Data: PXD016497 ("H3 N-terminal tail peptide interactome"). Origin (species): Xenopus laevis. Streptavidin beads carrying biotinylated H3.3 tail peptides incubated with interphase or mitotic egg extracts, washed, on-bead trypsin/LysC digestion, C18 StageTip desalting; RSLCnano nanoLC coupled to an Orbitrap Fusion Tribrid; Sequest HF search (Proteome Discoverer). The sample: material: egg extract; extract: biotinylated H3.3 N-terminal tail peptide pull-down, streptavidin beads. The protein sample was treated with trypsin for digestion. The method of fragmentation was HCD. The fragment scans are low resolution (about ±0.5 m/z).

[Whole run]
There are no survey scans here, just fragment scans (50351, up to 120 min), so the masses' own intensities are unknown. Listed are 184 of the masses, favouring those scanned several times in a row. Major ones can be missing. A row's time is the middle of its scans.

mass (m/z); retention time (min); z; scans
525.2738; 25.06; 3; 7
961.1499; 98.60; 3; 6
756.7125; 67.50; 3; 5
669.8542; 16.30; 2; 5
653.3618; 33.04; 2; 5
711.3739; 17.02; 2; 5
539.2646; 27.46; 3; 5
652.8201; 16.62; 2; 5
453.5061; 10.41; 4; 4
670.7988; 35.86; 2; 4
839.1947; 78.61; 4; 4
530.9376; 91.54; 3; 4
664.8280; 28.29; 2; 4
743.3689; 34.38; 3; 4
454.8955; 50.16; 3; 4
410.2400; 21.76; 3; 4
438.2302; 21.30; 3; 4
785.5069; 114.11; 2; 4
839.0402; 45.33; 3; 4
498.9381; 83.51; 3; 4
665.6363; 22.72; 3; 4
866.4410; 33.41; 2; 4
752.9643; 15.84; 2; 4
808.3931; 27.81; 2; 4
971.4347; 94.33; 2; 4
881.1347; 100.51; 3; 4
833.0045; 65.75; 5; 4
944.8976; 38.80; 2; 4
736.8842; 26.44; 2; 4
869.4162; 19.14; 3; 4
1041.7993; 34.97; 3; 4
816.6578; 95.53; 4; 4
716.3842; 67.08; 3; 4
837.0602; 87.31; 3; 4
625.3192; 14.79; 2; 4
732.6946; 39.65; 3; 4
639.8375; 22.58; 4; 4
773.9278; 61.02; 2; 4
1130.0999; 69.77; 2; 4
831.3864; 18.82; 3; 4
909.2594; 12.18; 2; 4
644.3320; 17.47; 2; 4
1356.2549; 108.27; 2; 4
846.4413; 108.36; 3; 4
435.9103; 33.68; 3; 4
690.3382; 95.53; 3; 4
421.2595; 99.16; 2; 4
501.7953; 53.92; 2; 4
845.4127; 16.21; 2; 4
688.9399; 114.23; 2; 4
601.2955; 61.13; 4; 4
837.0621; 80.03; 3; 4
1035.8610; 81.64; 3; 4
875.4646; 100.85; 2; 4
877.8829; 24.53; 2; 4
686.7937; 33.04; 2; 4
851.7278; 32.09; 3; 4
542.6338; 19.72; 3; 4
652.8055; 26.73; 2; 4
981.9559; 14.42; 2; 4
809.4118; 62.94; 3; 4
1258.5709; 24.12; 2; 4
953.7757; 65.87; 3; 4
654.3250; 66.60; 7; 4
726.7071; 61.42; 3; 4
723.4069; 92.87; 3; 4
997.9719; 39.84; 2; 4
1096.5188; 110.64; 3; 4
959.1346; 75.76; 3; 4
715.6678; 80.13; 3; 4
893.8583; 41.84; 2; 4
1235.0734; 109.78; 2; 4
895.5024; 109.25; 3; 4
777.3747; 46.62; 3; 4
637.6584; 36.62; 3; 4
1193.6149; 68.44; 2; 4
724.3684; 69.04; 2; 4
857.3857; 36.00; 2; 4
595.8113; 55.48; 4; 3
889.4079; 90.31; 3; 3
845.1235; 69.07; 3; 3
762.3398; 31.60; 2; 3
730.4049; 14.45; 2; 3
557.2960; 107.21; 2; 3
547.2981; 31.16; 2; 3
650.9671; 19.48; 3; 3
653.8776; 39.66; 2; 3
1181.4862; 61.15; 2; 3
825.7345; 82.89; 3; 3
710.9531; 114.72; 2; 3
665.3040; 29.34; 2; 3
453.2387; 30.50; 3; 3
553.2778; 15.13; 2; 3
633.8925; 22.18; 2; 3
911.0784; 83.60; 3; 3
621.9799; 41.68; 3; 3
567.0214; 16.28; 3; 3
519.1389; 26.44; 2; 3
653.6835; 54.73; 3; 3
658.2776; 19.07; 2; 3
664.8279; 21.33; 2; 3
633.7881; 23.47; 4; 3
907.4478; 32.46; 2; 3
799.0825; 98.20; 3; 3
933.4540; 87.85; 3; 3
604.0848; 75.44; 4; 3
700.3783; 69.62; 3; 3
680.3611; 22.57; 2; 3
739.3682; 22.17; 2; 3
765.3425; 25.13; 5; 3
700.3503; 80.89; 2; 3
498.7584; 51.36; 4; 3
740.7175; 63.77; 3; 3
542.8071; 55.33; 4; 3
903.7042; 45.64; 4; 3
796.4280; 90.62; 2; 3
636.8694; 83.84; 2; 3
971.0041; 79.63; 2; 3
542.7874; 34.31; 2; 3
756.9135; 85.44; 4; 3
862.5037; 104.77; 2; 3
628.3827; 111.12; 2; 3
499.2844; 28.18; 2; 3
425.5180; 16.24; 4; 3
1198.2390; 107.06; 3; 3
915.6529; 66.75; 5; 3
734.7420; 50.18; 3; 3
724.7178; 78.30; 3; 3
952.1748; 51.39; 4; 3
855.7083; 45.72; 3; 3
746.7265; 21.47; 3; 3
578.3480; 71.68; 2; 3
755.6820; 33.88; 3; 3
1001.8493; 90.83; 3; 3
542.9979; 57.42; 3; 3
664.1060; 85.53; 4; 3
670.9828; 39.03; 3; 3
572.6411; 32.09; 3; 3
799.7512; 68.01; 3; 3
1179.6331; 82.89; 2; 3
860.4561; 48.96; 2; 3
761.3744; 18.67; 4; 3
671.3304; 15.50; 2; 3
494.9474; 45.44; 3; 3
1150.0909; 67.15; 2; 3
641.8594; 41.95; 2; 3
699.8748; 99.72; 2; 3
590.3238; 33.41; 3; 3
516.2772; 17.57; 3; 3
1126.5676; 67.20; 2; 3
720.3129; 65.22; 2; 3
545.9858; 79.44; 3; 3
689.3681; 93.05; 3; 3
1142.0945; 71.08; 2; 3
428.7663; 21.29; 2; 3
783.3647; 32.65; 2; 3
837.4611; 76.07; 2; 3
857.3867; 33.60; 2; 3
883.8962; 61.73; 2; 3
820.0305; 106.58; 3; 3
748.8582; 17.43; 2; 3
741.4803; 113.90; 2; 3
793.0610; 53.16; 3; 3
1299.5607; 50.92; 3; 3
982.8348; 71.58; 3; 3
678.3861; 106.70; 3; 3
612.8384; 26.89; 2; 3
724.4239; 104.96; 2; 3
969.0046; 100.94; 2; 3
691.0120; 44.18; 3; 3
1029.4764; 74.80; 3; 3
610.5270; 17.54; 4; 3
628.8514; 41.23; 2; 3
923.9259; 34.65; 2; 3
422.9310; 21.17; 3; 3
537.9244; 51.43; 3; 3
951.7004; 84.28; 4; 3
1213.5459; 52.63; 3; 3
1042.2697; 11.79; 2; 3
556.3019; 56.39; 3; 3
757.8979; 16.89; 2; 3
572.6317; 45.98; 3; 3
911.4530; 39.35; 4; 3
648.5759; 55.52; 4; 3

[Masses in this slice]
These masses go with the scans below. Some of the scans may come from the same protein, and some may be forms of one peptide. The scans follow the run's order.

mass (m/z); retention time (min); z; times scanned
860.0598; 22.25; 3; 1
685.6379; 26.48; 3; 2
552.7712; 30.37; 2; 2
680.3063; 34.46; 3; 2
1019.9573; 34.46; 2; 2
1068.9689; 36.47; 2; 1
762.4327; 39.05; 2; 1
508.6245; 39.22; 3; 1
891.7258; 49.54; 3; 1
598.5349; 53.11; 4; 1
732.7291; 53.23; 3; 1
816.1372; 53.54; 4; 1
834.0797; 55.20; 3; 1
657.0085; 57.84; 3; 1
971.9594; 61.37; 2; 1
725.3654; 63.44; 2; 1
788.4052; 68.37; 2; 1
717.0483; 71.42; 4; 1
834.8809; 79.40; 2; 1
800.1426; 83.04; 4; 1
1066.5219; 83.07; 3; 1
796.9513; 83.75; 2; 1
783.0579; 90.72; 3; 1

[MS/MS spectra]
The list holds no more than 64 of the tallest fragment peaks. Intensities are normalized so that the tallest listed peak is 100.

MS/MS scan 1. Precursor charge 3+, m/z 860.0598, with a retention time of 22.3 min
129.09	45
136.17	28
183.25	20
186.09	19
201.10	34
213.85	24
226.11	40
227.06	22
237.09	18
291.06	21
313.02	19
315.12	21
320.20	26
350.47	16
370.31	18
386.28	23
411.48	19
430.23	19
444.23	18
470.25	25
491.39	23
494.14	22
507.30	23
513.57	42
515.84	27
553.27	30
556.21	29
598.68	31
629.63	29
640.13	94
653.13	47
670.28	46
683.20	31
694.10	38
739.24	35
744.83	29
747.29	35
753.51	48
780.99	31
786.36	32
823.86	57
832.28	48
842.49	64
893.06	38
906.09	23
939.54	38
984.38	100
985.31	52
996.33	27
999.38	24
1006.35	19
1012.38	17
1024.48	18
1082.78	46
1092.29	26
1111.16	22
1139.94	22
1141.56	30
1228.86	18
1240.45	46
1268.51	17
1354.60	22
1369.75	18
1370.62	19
Rank 1: VEGRNEAVEPQEEDEQVSSGFSR [fairly high]
Annotated peaks: 553.27: y5, 640.13: y6 +S, 739.24: y7 +V, 370.31: y7^2+, 996.33: y9 +EQ, 1240.45: y11 +ED, 1012.38: y18^2+, 556.21: b5, 984.38: b9, 670.28: b12^2+ +PQE, 201.10: a2, 985.31: b9 M+1

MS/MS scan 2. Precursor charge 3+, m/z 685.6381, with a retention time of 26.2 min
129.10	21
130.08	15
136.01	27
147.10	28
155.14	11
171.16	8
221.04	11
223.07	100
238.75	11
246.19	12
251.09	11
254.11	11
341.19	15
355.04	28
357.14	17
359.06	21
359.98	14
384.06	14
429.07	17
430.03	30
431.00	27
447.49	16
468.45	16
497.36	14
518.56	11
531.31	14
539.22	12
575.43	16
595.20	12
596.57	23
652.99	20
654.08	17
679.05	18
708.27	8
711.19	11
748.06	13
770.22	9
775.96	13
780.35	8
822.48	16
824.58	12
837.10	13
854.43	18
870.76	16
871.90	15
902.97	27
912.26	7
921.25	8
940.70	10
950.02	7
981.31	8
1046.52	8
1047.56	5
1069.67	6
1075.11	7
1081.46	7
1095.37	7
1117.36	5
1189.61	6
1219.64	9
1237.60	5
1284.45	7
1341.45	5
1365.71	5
Rank 1: SYPGVMHSTNQEEM(+15.99)MAVK [low]; alternatively SYPGVMHSTNQEEMM(+15.99)AVK [very low]; alternatively SYPGVM(+15.99)HSTNQEEMMAVK [very low]
Same sequence; the site is what is uncertain.
Annotated peaks (best match): 147.10: y1 +K, 246.19: y2 +V, 595.20: y5 +M(+15.99)MA, 981.31: y8 +QEE, 1095.37: y9 +N, 711.19: y12^2+ +HST, 854.43: y15^2+ +GVM, 902.97: y16^2+ +P, 251.09: b2 +SY, 129.10: y1-H2O, 223.07: a2, 136.01: imm. Y

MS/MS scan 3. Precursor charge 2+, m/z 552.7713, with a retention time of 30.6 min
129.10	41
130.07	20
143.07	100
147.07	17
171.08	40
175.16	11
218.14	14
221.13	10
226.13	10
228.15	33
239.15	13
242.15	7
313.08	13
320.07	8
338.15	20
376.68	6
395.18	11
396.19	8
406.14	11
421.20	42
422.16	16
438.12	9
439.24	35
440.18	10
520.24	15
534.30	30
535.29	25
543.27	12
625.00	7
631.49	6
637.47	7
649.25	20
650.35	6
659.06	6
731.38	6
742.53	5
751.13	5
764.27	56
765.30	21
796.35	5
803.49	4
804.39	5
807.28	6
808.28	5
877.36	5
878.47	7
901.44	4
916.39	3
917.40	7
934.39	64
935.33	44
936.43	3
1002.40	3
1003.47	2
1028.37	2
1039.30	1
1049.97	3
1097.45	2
Rank 1: GLGLDENGMAK [high]
Annotated peaks: 147.07: y1 +K, 218.14: y2 +A, 406.14: y4 +GM, 520.24: y5 +N, 649.25: y6 +E, 764.27: y7 +D, 877.36: y8 +L, 439.24: y8^2+, 934.39: y9 +G, 171.08: b2 +GL, 228.15: b3 +G, 129.10: y1-H2O, 916.39: y9-H2O, 917.40: y9-NH3, 438.12: b5-H2O, 143.07: a2, 650.35: y6 M+1, 765.30: y7 M+1, 935.33: y9 M+1

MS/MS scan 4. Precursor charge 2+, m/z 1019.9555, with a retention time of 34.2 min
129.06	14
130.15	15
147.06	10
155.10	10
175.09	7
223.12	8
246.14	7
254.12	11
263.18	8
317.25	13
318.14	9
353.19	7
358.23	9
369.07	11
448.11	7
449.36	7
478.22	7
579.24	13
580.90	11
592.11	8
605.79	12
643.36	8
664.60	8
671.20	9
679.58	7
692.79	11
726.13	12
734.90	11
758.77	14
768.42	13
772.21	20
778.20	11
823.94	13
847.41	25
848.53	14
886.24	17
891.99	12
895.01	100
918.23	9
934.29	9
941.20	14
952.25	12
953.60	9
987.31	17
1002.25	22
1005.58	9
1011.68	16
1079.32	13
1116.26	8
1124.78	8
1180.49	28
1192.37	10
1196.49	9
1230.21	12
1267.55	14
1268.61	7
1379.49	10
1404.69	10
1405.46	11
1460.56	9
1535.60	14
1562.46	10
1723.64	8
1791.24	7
Rank 1: SYPGVMHSTNQEEMMAVK [high]
Annotated peaks: 147.06: y1 +K, 246.14: y2 +V, 317.25: y3 +A, 448.11: y4 +M, 579.24: y5 +M, 1079.32: y9, 1180.49: y10 +T, 1267.55: y11 +S, 1404.69: y12 +H, 1535.60: y13 +M, 768.42: y13^2+, 895.01: y16^2+ +PGV, 772.21: b7, 1460.56: b13, 129.06: y1-H2O, 223.12: a2, 1268.61: y11 M+1

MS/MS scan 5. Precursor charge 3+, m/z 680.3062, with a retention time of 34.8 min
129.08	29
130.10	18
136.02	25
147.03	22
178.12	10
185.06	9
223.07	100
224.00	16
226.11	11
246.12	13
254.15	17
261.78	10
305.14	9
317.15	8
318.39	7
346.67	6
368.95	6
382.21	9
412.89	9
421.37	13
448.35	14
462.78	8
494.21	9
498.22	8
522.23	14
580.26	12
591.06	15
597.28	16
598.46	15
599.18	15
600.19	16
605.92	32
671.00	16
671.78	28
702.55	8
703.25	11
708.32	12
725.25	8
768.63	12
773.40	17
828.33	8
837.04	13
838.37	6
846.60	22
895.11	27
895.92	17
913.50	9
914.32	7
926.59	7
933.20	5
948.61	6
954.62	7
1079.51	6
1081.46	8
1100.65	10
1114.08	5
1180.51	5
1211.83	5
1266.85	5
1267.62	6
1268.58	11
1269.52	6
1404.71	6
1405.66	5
The same neutral mass as scan 4, at another charge. Shared peaks include scan 4's y3, y4, y9, y10, y11, y12, y13^2+ and y16^2+.
Rank 1: SYPGVMHSTNQEEMMAVK [high]
Annotated peaks: 147.03: y1 +K, 246.12: y2 +V, 317.15: y3 +A, 448.35: y4 +M, 708.32: y6 +EM, 1079.51: y9 +NQE, 1180.51: y10 +T, 1267.62: y11 +S, 1404.71: y12 +H, 703.25: y12^2+, 768.63: y13^2+ +M, 846.60: y15^2+ +GV, 895.11: y16^2+ +P, 597.28: y16^3+, 129.08: y1-H2O, 223.07: a2, 591.06: y10^2+ or y16-H2O^3+, 136.02: imm. Y, 1405.66: y12 M+1

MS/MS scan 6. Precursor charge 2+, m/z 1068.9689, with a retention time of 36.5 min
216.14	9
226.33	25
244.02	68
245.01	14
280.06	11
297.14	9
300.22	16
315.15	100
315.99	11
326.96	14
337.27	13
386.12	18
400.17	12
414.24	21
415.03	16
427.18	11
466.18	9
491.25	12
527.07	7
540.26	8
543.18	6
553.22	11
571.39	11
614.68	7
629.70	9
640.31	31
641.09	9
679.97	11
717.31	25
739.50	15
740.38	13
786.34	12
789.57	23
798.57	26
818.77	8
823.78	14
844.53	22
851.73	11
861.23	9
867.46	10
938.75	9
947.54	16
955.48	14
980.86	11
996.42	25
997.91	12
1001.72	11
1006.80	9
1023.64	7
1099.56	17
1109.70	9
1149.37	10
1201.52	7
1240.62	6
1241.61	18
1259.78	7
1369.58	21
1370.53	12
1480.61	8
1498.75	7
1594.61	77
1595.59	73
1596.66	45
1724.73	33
Relative to scan 1, this peptide measures about 441.23 Da lighter. Recurring here: that scan's y5, y7, y9 and y11. Moved by the same mass: that scan's b9 to 543.18 (b5 here).
Rank 1: NEAVEPQEEDEQVSSGFSR [high]
Annotated peaks: 466.18: y4, 553.22: y5 +S, 739.50: y7 +VS, 867.46: y8 +Q, 996.42: y9 +E, 1240.62: y11 +ED, 1369.58: y12 +E, 1594.61: y14 +PQ, 947.54: y17^2+ +AVE, 244.02: b2 +NE, 315.15: b3 +A, 414.24: b4 +V, 543.18: b5 +E, 297.14: b3-H2O, 216.14: a2, 386.12: a4, 640.31: y6 or b6, 1370.53: y12 M+1, 1595.59: y14 M+1

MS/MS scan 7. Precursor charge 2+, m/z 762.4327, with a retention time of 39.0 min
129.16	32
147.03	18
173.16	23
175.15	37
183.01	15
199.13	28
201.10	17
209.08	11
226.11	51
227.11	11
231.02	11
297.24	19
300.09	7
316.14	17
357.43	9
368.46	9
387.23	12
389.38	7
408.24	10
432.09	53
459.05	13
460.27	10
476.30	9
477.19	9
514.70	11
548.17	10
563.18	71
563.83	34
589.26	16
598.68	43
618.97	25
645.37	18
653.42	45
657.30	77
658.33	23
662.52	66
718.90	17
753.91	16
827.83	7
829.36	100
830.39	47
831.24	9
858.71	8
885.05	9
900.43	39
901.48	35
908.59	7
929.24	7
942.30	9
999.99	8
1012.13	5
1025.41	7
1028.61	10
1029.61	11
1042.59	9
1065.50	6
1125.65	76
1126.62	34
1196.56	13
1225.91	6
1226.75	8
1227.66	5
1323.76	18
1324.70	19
Rank 1: SLPTPKAPSPPLYR [high]
Annotated peaks: 175.15: y1 +R, 645.37: y5, 829.36: y7 +PS, 900.43: y8 +A, 1028.61: y9 +K, 1125.65: y10 +P, 563.18: y10^2+, 1226.75: y11 +T, 1323.76: y12 +P, 662.52: y12^2+, 718.90: y13^2+ +L, 201.10: b2 +SL, 183.01: b2-H2O, 173.16: a2, 830.39: y7 M+1, 1126.62: y10 M+1, 1227.66: y11 M+1

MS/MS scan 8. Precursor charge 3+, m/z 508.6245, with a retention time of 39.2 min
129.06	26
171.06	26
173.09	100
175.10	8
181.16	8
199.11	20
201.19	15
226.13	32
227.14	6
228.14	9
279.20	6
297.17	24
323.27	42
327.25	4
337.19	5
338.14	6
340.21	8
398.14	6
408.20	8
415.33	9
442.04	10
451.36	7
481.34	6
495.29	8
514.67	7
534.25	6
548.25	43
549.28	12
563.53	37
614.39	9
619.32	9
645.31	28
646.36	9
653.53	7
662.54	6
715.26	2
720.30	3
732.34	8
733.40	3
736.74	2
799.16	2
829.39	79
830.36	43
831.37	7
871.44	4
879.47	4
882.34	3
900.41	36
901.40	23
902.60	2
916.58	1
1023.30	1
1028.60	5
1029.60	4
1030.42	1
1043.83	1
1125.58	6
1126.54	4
Same neutral mass as scan 7, in a different charge state and at about the same time. The peaks in common include scan 7's y1, y5, y7, y8, y9, y10, y10^2+ and y12^2+.
Rank 1: SLPTPKAPSPPLYR [high]
Annotated peaks: 175.10: y1 +R, 338.14: y2 +Y, 451.36: y3 +L, 226.13: y3^2+, 548.25: y4 +P, 645.31: y5 +P, 323.27: y5^2+, 732.34: y6 +S, 829.39: y7 +P, 415.33: y7^2+, 900.41: y8 +A, 1028.60: y9 +K, 514.67: y9^2+, 1125.58: y10 +P, 563.53: y10^2+, 662.54: y12^2+ +PT, 201.19: b2 +SL, 879.47: b9, 715.26: y6-NH3, 173.09: a2, 549.28: y4 M+1, 646.36: y5 M+1, 733.40: y6 M+1, 830.36: y7 M+1, 901.40: y8 M+1, 1029.60: y9 M+1, 1126.54: y10 M+1

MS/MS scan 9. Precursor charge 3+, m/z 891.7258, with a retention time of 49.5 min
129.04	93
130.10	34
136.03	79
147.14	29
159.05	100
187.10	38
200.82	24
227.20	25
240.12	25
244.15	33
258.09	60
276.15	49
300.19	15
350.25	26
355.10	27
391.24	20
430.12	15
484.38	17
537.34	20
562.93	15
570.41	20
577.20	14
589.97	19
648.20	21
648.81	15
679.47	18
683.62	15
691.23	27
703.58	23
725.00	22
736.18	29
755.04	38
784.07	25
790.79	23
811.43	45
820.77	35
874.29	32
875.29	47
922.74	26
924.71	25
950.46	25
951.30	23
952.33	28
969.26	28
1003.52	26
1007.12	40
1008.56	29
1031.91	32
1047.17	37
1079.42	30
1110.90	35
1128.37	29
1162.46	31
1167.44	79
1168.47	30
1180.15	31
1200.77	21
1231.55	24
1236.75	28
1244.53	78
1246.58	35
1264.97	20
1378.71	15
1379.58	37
Rank 1: SVYVDGRDDELEKDTMENWDEK [high]
Annotated peaks: 147.14: y1 +K, 276.15: y2 +E, 391.24: y3 +D, 577.20: y4 +W, 691.23: y5 +N, 1167.44: y9, 648.20: y10^2+ +K, 1162.46: y19^2+, 1244.53: y20^2+ +Y, 187.10: b2 +SV, 350.25: b3 +Y, 1378.71: b12, 811.43: b14^2+ +KD, 129.04: y1-H2O, 258.09: y2-H2O, 1231.55: b11-H2O, 136.03: imm. Y, 159.05: imm. W, 1168.47: y9 M+1

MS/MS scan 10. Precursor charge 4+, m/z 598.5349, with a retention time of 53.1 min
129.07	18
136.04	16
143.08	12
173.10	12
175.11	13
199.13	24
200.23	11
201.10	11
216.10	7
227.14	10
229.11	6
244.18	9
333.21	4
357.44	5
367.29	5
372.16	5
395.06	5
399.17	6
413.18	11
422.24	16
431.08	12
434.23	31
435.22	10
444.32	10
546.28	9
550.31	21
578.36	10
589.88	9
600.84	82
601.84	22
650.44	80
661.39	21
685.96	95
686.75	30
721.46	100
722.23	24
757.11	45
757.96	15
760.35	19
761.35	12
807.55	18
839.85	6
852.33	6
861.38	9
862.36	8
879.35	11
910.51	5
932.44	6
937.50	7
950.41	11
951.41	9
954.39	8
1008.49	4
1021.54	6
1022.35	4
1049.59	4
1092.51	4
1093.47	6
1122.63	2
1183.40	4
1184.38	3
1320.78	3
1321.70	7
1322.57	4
Rank 1: EYRDLTTAAAVTQCYRDMGAR [high]
Annotated peaks: 175.11: y1 +R, 434.23: y4 +MGA, 550.31: y9^2+, 600.84: y10^2+ +T, 650.44: y11^2+ +V, 685.96: y12^2+ +A, 721.46: y13^2+ +A, 757.11: y14^2+ +A, 807.55: y15^2+ +T, 879.35: b7, 950.41: b8 +A, 1021.54: b9 +A, 1092.51: b10 +A, 229.11: y2-NH3, 954.39: y8-NH3, 1183.40: y10-NH3, 1122.63: y20-H2O^2+, 546.28: b4-H2O, 760.35: b6-H2O, 861.38: b7-H2O, 932.44: b8-H2O, 136.04: imm. Y, 435.22: y4 M+1, 1022.35: b9 M+1, 1184.38: y10-NH3 M+1

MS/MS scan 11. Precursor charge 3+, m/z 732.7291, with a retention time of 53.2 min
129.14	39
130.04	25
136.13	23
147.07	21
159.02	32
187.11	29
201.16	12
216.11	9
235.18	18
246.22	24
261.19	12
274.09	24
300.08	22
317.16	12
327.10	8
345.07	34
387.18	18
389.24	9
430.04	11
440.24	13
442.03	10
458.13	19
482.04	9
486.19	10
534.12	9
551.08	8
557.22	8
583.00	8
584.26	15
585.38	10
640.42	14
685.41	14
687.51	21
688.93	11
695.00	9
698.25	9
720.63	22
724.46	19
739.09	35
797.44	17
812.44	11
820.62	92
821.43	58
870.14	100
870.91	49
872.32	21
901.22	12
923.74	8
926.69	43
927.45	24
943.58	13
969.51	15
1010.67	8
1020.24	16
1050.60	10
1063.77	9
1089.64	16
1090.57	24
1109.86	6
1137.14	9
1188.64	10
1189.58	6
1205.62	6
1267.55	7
Rank 1: ASGEIVYCGQVFEKTPLKVK [high]
Annotated peaks: 147.07: y1 +K, 246.22: y2 +V, 584.26: y5 +PLK, 685.41: y6 +T, 1089.64: y9 +FEK, 1188.64: y10 +V, 687.51: y12^2+ +GQ, 739.09: y13^2+ +C, 820.62: y14^2+ +Y, 870.14: y15^2+ +V, 926.69: y16^2+ +I, 159.02: b2 +AS, 216.11: b3 +G, 345.07: b4 +E, 458.13: b5 +I, 557.22: b6 +V, 129.14: y1-H2O, 1010.67: y18-H2O^2+, 327.10: b4-H2O, 136.13: imm. Y, 1189.58: y10 M+1

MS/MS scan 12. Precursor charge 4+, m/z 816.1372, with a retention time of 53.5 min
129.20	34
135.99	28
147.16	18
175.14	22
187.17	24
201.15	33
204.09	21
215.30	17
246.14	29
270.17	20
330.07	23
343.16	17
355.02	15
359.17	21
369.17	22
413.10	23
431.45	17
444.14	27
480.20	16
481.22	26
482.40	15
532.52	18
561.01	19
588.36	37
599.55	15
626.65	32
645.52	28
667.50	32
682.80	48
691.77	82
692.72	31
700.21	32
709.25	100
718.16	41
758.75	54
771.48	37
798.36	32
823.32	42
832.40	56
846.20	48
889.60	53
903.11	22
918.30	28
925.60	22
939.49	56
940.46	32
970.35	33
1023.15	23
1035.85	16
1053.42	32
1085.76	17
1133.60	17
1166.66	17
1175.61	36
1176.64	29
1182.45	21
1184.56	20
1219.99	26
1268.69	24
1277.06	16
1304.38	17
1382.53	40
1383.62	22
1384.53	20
Rank 1: IRETKEVYEGEVTELTPCETENPMGGYGK as its M+2 isotope [fairly high]
Annotated peaks: 147.16: y1 +K, 204.09: y2 +G, 481.22: y5 +GGY, 709.25: y7 +PM, 823.32: y8 +N, 1053.42: y10 +TE, 1182.45: y11 +E, 1382.53: y13 +PC, 691.77: y13^2+, 270.17: b2 +IR, 832.40: b14^2+, 939.49: b16^2+ +LT, 626.65: b16^3+, 129.20: y1-H2O, 135.99: imm. Y, 1383.62: y13 M+1

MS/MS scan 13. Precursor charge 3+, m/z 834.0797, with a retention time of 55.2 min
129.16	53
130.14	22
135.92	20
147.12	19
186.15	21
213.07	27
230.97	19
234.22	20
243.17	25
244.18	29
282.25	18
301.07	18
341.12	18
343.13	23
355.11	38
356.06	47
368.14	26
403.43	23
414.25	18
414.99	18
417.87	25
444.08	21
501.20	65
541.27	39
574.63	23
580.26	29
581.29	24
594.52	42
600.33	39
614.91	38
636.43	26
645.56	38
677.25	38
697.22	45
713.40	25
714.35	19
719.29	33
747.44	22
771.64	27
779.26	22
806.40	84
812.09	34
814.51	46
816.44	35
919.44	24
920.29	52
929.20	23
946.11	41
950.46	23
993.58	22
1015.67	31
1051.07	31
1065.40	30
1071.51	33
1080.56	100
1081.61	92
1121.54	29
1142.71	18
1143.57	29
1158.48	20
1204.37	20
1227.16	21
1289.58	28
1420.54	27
Rank 1: IEGDKSAEDGGETMPNGVIVGPLSK [high]
Annotated peaks: 147.12: y1 +K, 234.22: y2 +S, 444.08: y4 +PL, 501.20: y5 +G, 600.33: y6 +V, 713.40: y7 +I, 1080.56: y11, 243.17: b2 +IE, 414.99: b4 +GD, 594.52: b12^2+, 1289.58: b13 +T, 645.56: b13^2+, 1420.54: b14 +M, 816.44: b16^2+ +PN, 129.16: y1-H2O, 636.43: b13-H2O^2+

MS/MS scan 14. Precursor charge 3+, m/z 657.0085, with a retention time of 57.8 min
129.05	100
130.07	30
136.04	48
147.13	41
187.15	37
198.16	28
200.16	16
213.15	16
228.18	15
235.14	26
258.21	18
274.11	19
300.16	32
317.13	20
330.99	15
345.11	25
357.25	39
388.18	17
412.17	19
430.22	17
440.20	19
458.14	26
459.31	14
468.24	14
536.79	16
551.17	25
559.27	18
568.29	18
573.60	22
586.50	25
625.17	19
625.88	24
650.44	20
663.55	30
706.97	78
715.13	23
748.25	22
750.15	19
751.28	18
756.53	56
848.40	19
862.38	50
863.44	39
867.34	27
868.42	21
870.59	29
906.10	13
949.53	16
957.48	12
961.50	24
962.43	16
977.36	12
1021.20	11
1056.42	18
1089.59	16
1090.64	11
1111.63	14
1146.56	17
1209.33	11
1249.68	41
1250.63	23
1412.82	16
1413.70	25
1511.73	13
Against scan 11, this peptide measures about 227.16 Da lighter. The peaks in common include scan 11's b4 and y1. Moved by the same mass, divided by the ion's charge: scan 11's y5 to 357.25 (y3 here), y9 to 862.38 (y7 here), y10 to 961.50 (y8 here), y12^2+ to 573.60 (y10^2+ here), y13^2+ to 625.17 (y11^2+ here).
Rank 1: ASGEIVYCGQVFEKTPLK [high]
Annotated peaks: 147.13: y1 +K, 357.25: y3 +PL, 586.50: y5 +KT, 862.38: y7 +FE, 961.50: y8 +V, 1089.59: y9 +Q, 1146.56: y10 +G, 573.60: y10^2+, 1249.68: y11 +C, 625.17: y11^2+, 1412.82: y12 +Y, 706.97: y12^2+, 906.10: y16^2+, 949.53: y17^2+ +S, 345.11: b4, 129.05: y1-H2O, 568.29: y5-H2O, 198.16: b3-H2O, 317.13: a4, 430.22: a5, 440.20: b5-H2O or y4-H2O, 458.14: b5 or y4, 756.53: y13^2+ or b14^2+, 1511.73: y13 or b14, 136.04: imm. Y, 962.43: y8 M+1, 1090.64: y9 M+1, 1250.63: y11 M+1

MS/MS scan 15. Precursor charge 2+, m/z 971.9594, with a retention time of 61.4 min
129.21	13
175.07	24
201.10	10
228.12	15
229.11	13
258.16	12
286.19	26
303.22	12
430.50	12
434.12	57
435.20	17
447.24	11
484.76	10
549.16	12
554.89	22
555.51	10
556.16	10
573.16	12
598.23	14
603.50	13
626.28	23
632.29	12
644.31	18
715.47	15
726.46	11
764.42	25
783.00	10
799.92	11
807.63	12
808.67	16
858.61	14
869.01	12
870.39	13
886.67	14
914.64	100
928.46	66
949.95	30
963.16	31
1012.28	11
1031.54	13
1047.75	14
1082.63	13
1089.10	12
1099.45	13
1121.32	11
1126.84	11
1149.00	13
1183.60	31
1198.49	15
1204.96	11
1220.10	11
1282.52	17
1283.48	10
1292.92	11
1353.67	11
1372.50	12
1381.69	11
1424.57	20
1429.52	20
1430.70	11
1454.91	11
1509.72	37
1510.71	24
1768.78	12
Compared with scan 10, the neutral mass is about 448.21 Da lighter. Shared peaks include scan 10's y1, y4 and y15^2+. Moved by the same mass: scan 10's b9 to 573.16 (b6 here), b10 to 644.31 (b7 here).
Rank 1: DLTTAAAVTQCYRDMGAR [high]
Annotated peaks: 175.07: y1 +R, 303.22: y3 +GA, 434.12: y4 +M, 549.16: y5 +D, 1099.45: y9, 807.63: y15^2+, 914.64: y17^2+ +LT, 573.16: b6, 644.31: b7 +A, 1509.72: b14, 1768.78: b17 +MGA, 228.12: y2-H2O, 286.19: y3-NH3, 1282.52: y11-NH3, 1353.67: y12-NH3, 1424.57: y13-NH3, 626.28: b7-H2O, 201.10: a2, 715.47: a8, 963.16: p-H2O^2+, 435.20: y4 M+1, 1283.48: y11-NH3 M+1, 1510.71: b14 M+1

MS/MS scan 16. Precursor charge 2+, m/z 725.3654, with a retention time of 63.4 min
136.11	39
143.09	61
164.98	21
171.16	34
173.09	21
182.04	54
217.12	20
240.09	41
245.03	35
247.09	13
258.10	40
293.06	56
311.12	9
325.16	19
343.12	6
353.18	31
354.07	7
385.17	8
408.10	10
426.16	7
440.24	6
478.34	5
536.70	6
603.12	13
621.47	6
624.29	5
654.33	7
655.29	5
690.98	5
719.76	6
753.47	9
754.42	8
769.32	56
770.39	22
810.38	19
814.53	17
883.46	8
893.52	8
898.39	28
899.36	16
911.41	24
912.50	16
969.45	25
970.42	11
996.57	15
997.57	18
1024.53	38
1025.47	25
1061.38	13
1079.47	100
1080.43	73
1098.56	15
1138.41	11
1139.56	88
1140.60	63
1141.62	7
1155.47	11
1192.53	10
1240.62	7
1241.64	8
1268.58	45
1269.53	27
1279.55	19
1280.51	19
Rank 1: GLSIPRADTLDEY [high]
Annotated peaks: 182.04: y1 +Y, 311.12: y2 +E, 426.16: y3 +D, 1079.47: y9, 1192.53: y10 +I, 1279.55: y11 +S, 171.16: b2 +GL, 258.10: b3 +S, 624.29: b6 +IPR, 810.38: b8 +AD, 911.41: b9 +T, 1024.53: b10 +L, 1139.56: b11 +D, 1268.58: b12 +E, 164.98: y1-NH3, 293.06: y2-H2O, 408.10: y3-H2O, 1061.38: y9-H2O, 240.09: b3-H2O, 353.18: b4-H2O, 893.52: b9-H2O, 143.09: a2, 343.12: a4, 440.24: a5, 883.46: a9, 996.57: a10, 1240.62: a12, 136.11: imm. Y, 354.07: b4-H2O M+1, 912.50: b9 M+1, 1025.47: b10 M+1, 1080.43: y9 M+1, 1140.60: b11 M+1, 1269.53: b12 M+1, 1280.51: y11 M+1

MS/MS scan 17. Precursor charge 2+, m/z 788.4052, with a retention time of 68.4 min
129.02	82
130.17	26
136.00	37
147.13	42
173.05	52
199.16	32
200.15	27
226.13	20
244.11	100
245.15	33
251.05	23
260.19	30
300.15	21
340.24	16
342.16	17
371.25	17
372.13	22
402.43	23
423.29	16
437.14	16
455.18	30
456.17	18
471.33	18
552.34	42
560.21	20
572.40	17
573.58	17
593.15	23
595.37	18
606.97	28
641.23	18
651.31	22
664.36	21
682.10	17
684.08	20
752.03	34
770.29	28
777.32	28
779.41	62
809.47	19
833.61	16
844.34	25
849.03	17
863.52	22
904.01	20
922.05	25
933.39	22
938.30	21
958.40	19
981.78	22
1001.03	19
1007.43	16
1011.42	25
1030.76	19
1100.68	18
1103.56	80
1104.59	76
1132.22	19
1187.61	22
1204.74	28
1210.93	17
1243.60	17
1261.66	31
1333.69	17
Rank 1: DGAAGTPNLQLYDLK [high]
Annotated peaks: 147.13: y1 +K, 260.19: y2 +L, 651.31: y5 +LYD, 1103.56: y9, 552.34: y9^2+, 1204.74: y10 +T, 1261.66: y11 +G, 173.05: b2 +DG, 244.11: b3 +A, 372.13: b5 +AG, 129.02: y1-H2O, 1187.61: y10-NH3, 226.13: b3-H2O, 455.18: b6-H2O, 136.00: imm. Y

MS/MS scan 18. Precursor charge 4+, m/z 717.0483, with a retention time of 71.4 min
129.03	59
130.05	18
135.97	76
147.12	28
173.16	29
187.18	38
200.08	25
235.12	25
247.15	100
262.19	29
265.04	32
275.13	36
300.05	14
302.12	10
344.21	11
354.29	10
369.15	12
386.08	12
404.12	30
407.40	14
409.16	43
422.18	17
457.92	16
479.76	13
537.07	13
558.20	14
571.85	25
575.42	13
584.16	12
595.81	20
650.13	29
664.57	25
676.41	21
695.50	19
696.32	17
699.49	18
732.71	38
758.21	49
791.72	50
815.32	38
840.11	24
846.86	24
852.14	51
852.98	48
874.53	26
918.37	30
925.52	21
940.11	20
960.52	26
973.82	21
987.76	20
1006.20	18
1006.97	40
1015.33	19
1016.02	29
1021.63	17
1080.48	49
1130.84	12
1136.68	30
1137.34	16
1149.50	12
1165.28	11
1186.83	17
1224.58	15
Rank 1: unknown

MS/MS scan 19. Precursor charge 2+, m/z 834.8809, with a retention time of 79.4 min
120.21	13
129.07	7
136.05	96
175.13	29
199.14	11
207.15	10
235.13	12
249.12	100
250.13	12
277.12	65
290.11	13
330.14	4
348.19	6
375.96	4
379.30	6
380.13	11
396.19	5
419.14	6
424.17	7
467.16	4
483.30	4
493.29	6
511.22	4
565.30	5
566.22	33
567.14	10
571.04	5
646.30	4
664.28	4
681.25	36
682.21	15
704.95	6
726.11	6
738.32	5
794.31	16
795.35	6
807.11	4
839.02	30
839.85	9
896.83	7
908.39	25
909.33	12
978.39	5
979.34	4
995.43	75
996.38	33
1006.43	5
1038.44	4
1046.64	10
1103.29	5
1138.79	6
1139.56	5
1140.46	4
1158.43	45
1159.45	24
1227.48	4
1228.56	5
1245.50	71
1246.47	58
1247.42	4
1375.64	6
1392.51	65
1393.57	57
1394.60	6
Rank 1: YLFSYSNIDFEDR [high]
Annotated peaks: 175.13: y1 +R, 290.11: y2 +D, 419.14: y3 +E, 566.22: y4 +F, 681.25: y5 +D, 794.31: y6 +I, 908.39: y7 +N, 995.43: y8 +S, 1158.43: y9 +Y, 1245.50: y10 +S, 1392.51: y11 +F, 277.12: b2 +YL, 424.17: b3 +F, 511.22: b4 +S, 664.28: y5-NH3, 978.39: y8-NH3, 1227.48: y10-H2O, 1228.56: y10-NH3, 1375.64: y11-NH3, 493.29: b4-H2O, 249.12: a2, 396.19: a3, 483.30: a4, 646.30: a5, 120.21: imm. F, 567.14: y4 M+1, 682.21: y5 M+1, 795.35: y6 M+1, 909.33: y7 M+1, 996.38: y8 M+1, 1159.45: y9 M+1, 1246.47: y10 M+1, 1393.57: y11 M+1

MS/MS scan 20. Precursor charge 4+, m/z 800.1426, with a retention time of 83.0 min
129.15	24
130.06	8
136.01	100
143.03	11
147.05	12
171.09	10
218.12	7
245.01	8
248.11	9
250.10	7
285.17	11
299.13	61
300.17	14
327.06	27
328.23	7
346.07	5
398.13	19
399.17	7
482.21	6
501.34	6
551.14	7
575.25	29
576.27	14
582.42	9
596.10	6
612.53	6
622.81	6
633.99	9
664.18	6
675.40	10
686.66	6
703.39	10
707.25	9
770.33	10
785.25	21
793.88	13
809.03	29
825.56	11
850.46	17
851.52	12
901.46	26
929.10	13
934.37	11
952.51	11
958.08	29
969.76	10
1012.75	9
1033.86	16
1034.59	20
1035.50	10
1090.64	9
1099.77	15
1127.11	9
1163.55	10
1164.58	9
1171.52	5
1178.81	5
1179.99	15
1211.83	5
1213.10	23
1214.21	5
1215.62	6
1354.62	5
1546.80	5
Rank 1: YYAVNYPLRDGIDDESYEAIFKPVMTK [high]
Annotated peaks: 147.05: y1 +K, 248.11: y2 +T, 575.25: y5 +PVM, 703.39: y6 +K, 850.46: y7 +F, 482.21: y8^2+ +I, 1034.59: y9 +A, 1163.55: y10 +E, 582.42: y10^2+, 707.25: y12^2+ +SY, 686.66: y18^3+, 1213.10: y21^2+ +PLR, 809.03: y21^3+, 958.08: y25^3+, 327.06: b2 +YY, 398.13: b3 +A, 129.15: y1-H2O, 299.13: a2, 901.46: y23^3+ or b23-H2O^3+, 136.01: imm. Y, 399.17: b3 M+1, 576.27: y5 M+1, 851.52: y7 M+1, 1035.50: y9 M+1, 1164.58: y10 M+1

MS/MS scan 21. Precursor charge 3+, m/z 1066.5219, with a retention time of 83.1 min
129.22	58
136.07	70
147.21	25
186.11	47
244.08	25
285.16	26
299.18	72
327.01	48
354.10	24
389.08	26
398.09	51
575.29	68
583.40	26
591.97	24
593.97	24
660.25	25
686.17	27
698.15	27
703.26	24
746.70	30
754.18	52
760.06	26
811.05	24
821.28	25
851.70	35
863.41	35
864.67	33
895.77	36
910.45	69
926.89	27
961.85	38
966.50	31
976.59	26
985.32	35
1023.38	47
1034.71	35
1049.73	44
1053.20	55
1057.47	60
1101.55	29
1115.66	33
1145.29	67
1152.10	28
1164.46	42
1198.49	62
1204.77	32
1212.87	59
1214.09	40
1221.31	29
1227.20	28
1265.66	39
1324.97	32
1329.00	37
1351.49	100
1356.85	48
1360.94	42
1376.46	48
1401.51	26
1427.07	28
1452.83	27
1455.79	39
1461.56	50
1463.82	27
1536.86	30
Same neutral mass as scan 20, in a different charge state and at about the same time. The peaks in common include that scan's b2, b3, y1, y5, y6, y9 and y21^2+.
Rank 1: YYAVNYPLRDGIDDESYEAIFKPVMTK [fairly high]
Annotated peaks: 147.21: y1 +K, 575.29: y5, 703.26: y6 +K, 1034.71: y9 +AIF, 591.97: y15^3+, 1164.46: y20^2+, 1212.87: y21^2+ +P, 863.41: y22^3+ +Y, 1351.49: y23^2+ +N, 327.01: b2 +YY, 398.09: b3 +A, 1360.94: b23^2+, 1427.07: y25-H2O^2+, 299.18: a2, 1401.51: b24-H2O^2+ or b24-NH3^2+, 136.07: imm. Y

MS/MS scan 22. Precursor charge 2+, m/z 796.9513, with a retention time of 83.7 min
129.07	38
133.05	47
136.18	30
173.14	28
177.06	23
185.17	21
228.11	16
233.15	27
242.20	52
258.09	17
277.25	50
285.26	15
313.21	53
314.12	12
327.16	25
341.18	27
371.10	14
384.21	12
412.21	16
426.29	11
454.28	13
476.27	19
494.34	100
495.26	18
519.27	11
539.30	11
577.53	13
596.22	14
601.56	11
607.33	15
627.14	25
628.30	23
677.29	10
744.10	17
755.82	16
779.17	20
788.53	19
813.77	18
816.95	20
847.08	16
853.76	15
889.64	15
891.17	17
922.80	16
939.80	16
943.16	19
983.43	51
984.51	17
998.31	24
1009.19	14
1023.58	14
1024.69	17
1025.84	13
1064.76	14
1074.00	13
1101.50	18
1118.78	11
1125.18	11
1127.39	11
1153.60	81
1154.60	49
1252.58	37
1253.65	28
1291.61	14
Rank 1: LAGVVGLSCWLPLHK [high]
Annotated peaks: 494.34: y4, 607.33: y5 +L, 983.43: y8 +SCW, 1153.60: y10 +GL, 577.53: y10^2+, 1252.58: y11 +V, 627.14: y11^2+, 185.17: b2 +LA, 242.20: b3 +G, 341.18: b4 +V, 129.07: y1-H2O, 476.27: y4-H2O, 1291.61: b13-H2O, 313.21: a4, 412.21: a5, 495.26: y4 M+1, 984.51: y8 M+1, 1154.60: y10 M+1, 1253.65: y11 M+1

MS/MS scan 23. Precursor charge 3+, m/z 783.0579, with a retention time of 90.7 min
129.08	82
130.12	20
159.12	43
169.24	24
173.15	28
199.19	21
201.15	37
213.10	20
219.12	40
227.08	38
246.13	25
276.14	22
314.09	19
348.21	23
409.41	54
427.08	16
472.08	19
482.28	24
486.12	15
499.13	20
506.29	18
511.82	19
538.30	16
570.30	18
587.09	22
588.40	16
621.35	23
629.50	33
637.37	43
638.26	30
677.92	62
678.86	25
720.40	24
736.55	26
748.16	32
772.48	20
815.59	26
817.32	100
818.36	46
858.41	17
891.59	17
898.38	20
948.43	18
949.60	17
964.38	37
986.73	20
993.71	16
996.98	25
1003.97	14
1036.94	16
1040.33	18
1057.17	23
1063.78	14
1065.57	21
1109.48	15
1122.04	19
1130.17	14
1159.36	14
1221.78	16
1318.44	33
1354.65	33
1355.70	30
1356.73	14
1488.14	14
Rank 1: EDSWSLFKPPPVFPVDNSSAK [high]
Annotated peaks: 506.29: y5, 621.35: y6 +D, 720.40: y7 +V, 817.32: y8 +P, 409.41: y8^2+, 964.38: y9 +F, 629.50: y12^2+ +PPV, 1354.65: y13 +P, 677.92: y13^2+, 815.59: y15^2+ +FK, 1109.48: y20^2+, 1065.57: b19^2+, 129.08: y1-H2O, 227.08: b2-H2O, 314.09: b3-H2O, 587.09: b5-H2O, 159.12: imm. W, 818.36: y8 M+1, 1355.70: y13 M+1

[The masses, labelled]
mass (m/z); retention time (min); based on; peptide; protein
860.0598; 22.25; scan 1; VEGRNEAVEPQEEDEQVSSGFSR; aven.L
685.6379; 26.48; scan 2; SYPGVMHSTNQEEM(+15.99)MAVK (site uncertain); lypla2.S
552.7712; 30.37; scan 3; GLGLDENGMAK; a variant or close relative of ruvbl1
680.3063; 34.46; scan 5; SYPGVMHSTNQEEMMAVK; lypla2.S
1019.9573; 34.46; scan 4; SYPGVMHSTNQEEMMAVK; lypla2.S
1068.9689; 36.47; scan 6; NEAVEPQEEDEQVSSGFSR; aven.L
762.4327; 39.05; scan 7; SLPTPKAPSPPLYR; 60S ribosomal protein L18a (A0A974HR59)
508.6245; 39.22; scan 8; SLPTPKAPSPPLYR; 60S ribosomal protein L18a (A0A974HR59)
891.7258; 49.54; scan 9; SVYVDGRDDELEKDTMENWDEK; zc3h15
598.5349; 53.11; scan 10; EYRDLTTAAAVTQCYRDMGAR; 60S ribosomal protein L18a (A0A974HR59)
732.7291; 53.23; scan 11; ASGEIVYCGQVFEKTPLKVK; 60S ribosomal protein L18a (A0A974HR59)
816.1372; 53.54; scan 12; IRETKEVYEGEVTELTPCETENPMGGYGK as its M+2 isotope; ruvbl1
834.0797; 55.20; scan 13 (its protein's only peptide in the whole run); IEGDKSAEDGGETMPNGVIVGPLSK; hic2.L (rests on one peptide)
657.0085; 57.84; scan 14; ASGEIVYCGQVFEKTPLK; 60S ribosomal protein L18a (A0A974HR59)
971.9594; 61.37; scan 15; DLTTAAAVTQCYRDMGAR; 60S ribosomal protein L18a (A0A974HR59)
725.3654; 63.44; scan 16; GLSIPRADTLDEY; lsm1.L
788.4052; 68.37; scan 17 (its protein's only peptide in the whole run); DGAAGTPNLQLYDLK; eif2a.L (rests on one peptide)
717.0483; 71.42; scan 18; unknown; -
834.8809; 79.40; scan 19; YLFSYSNIDFEDR; hpgds.S
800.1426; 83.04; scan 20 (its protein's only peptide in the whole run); YYAVNYPLRDGIDDESYEAIFKPVMTK; hdac1-b (rests on one peptide)
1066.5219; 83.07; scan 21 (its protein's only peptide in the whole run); YYAVNYPLRDGIDDESYEAIFKPVMTK; hdac1-b (rests on one peptide)
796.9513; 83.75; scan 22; LAGVVGLSCWLPLHK; lypla2.S
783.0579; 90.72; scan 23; EDSWSLFKPPPVFPVDNSSAK; nufip2.L

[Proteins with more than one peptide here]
- Scans 1 and 6: 2 peptides of Apoptosis, caspase activation inhibitor L homeolog (aven.L, A1L2J7). These scans cover residues 56-78 of its 299 residues.
- Scans 2, 4, 5 and 22: 2 peptides of palmitoyl-protein hydrolase (lypla2.S, Q7ZXQ6). These scans cover residues 139-153 and 204-221 of its 231 residues.
- Scans 3 and 12: 2 peptides of RuvB-like 1 (ruvbl1, Q9DE26) or of its close relatives.
- Scans 7, 8, 10, 11, 14 and 15: 5 peptides of 60S ribosomal protein L18a (XELAEV_18021206mg, A0A974HR59). These scans cover residues 37-50, 78-97 and 117-137 of its 197 residues.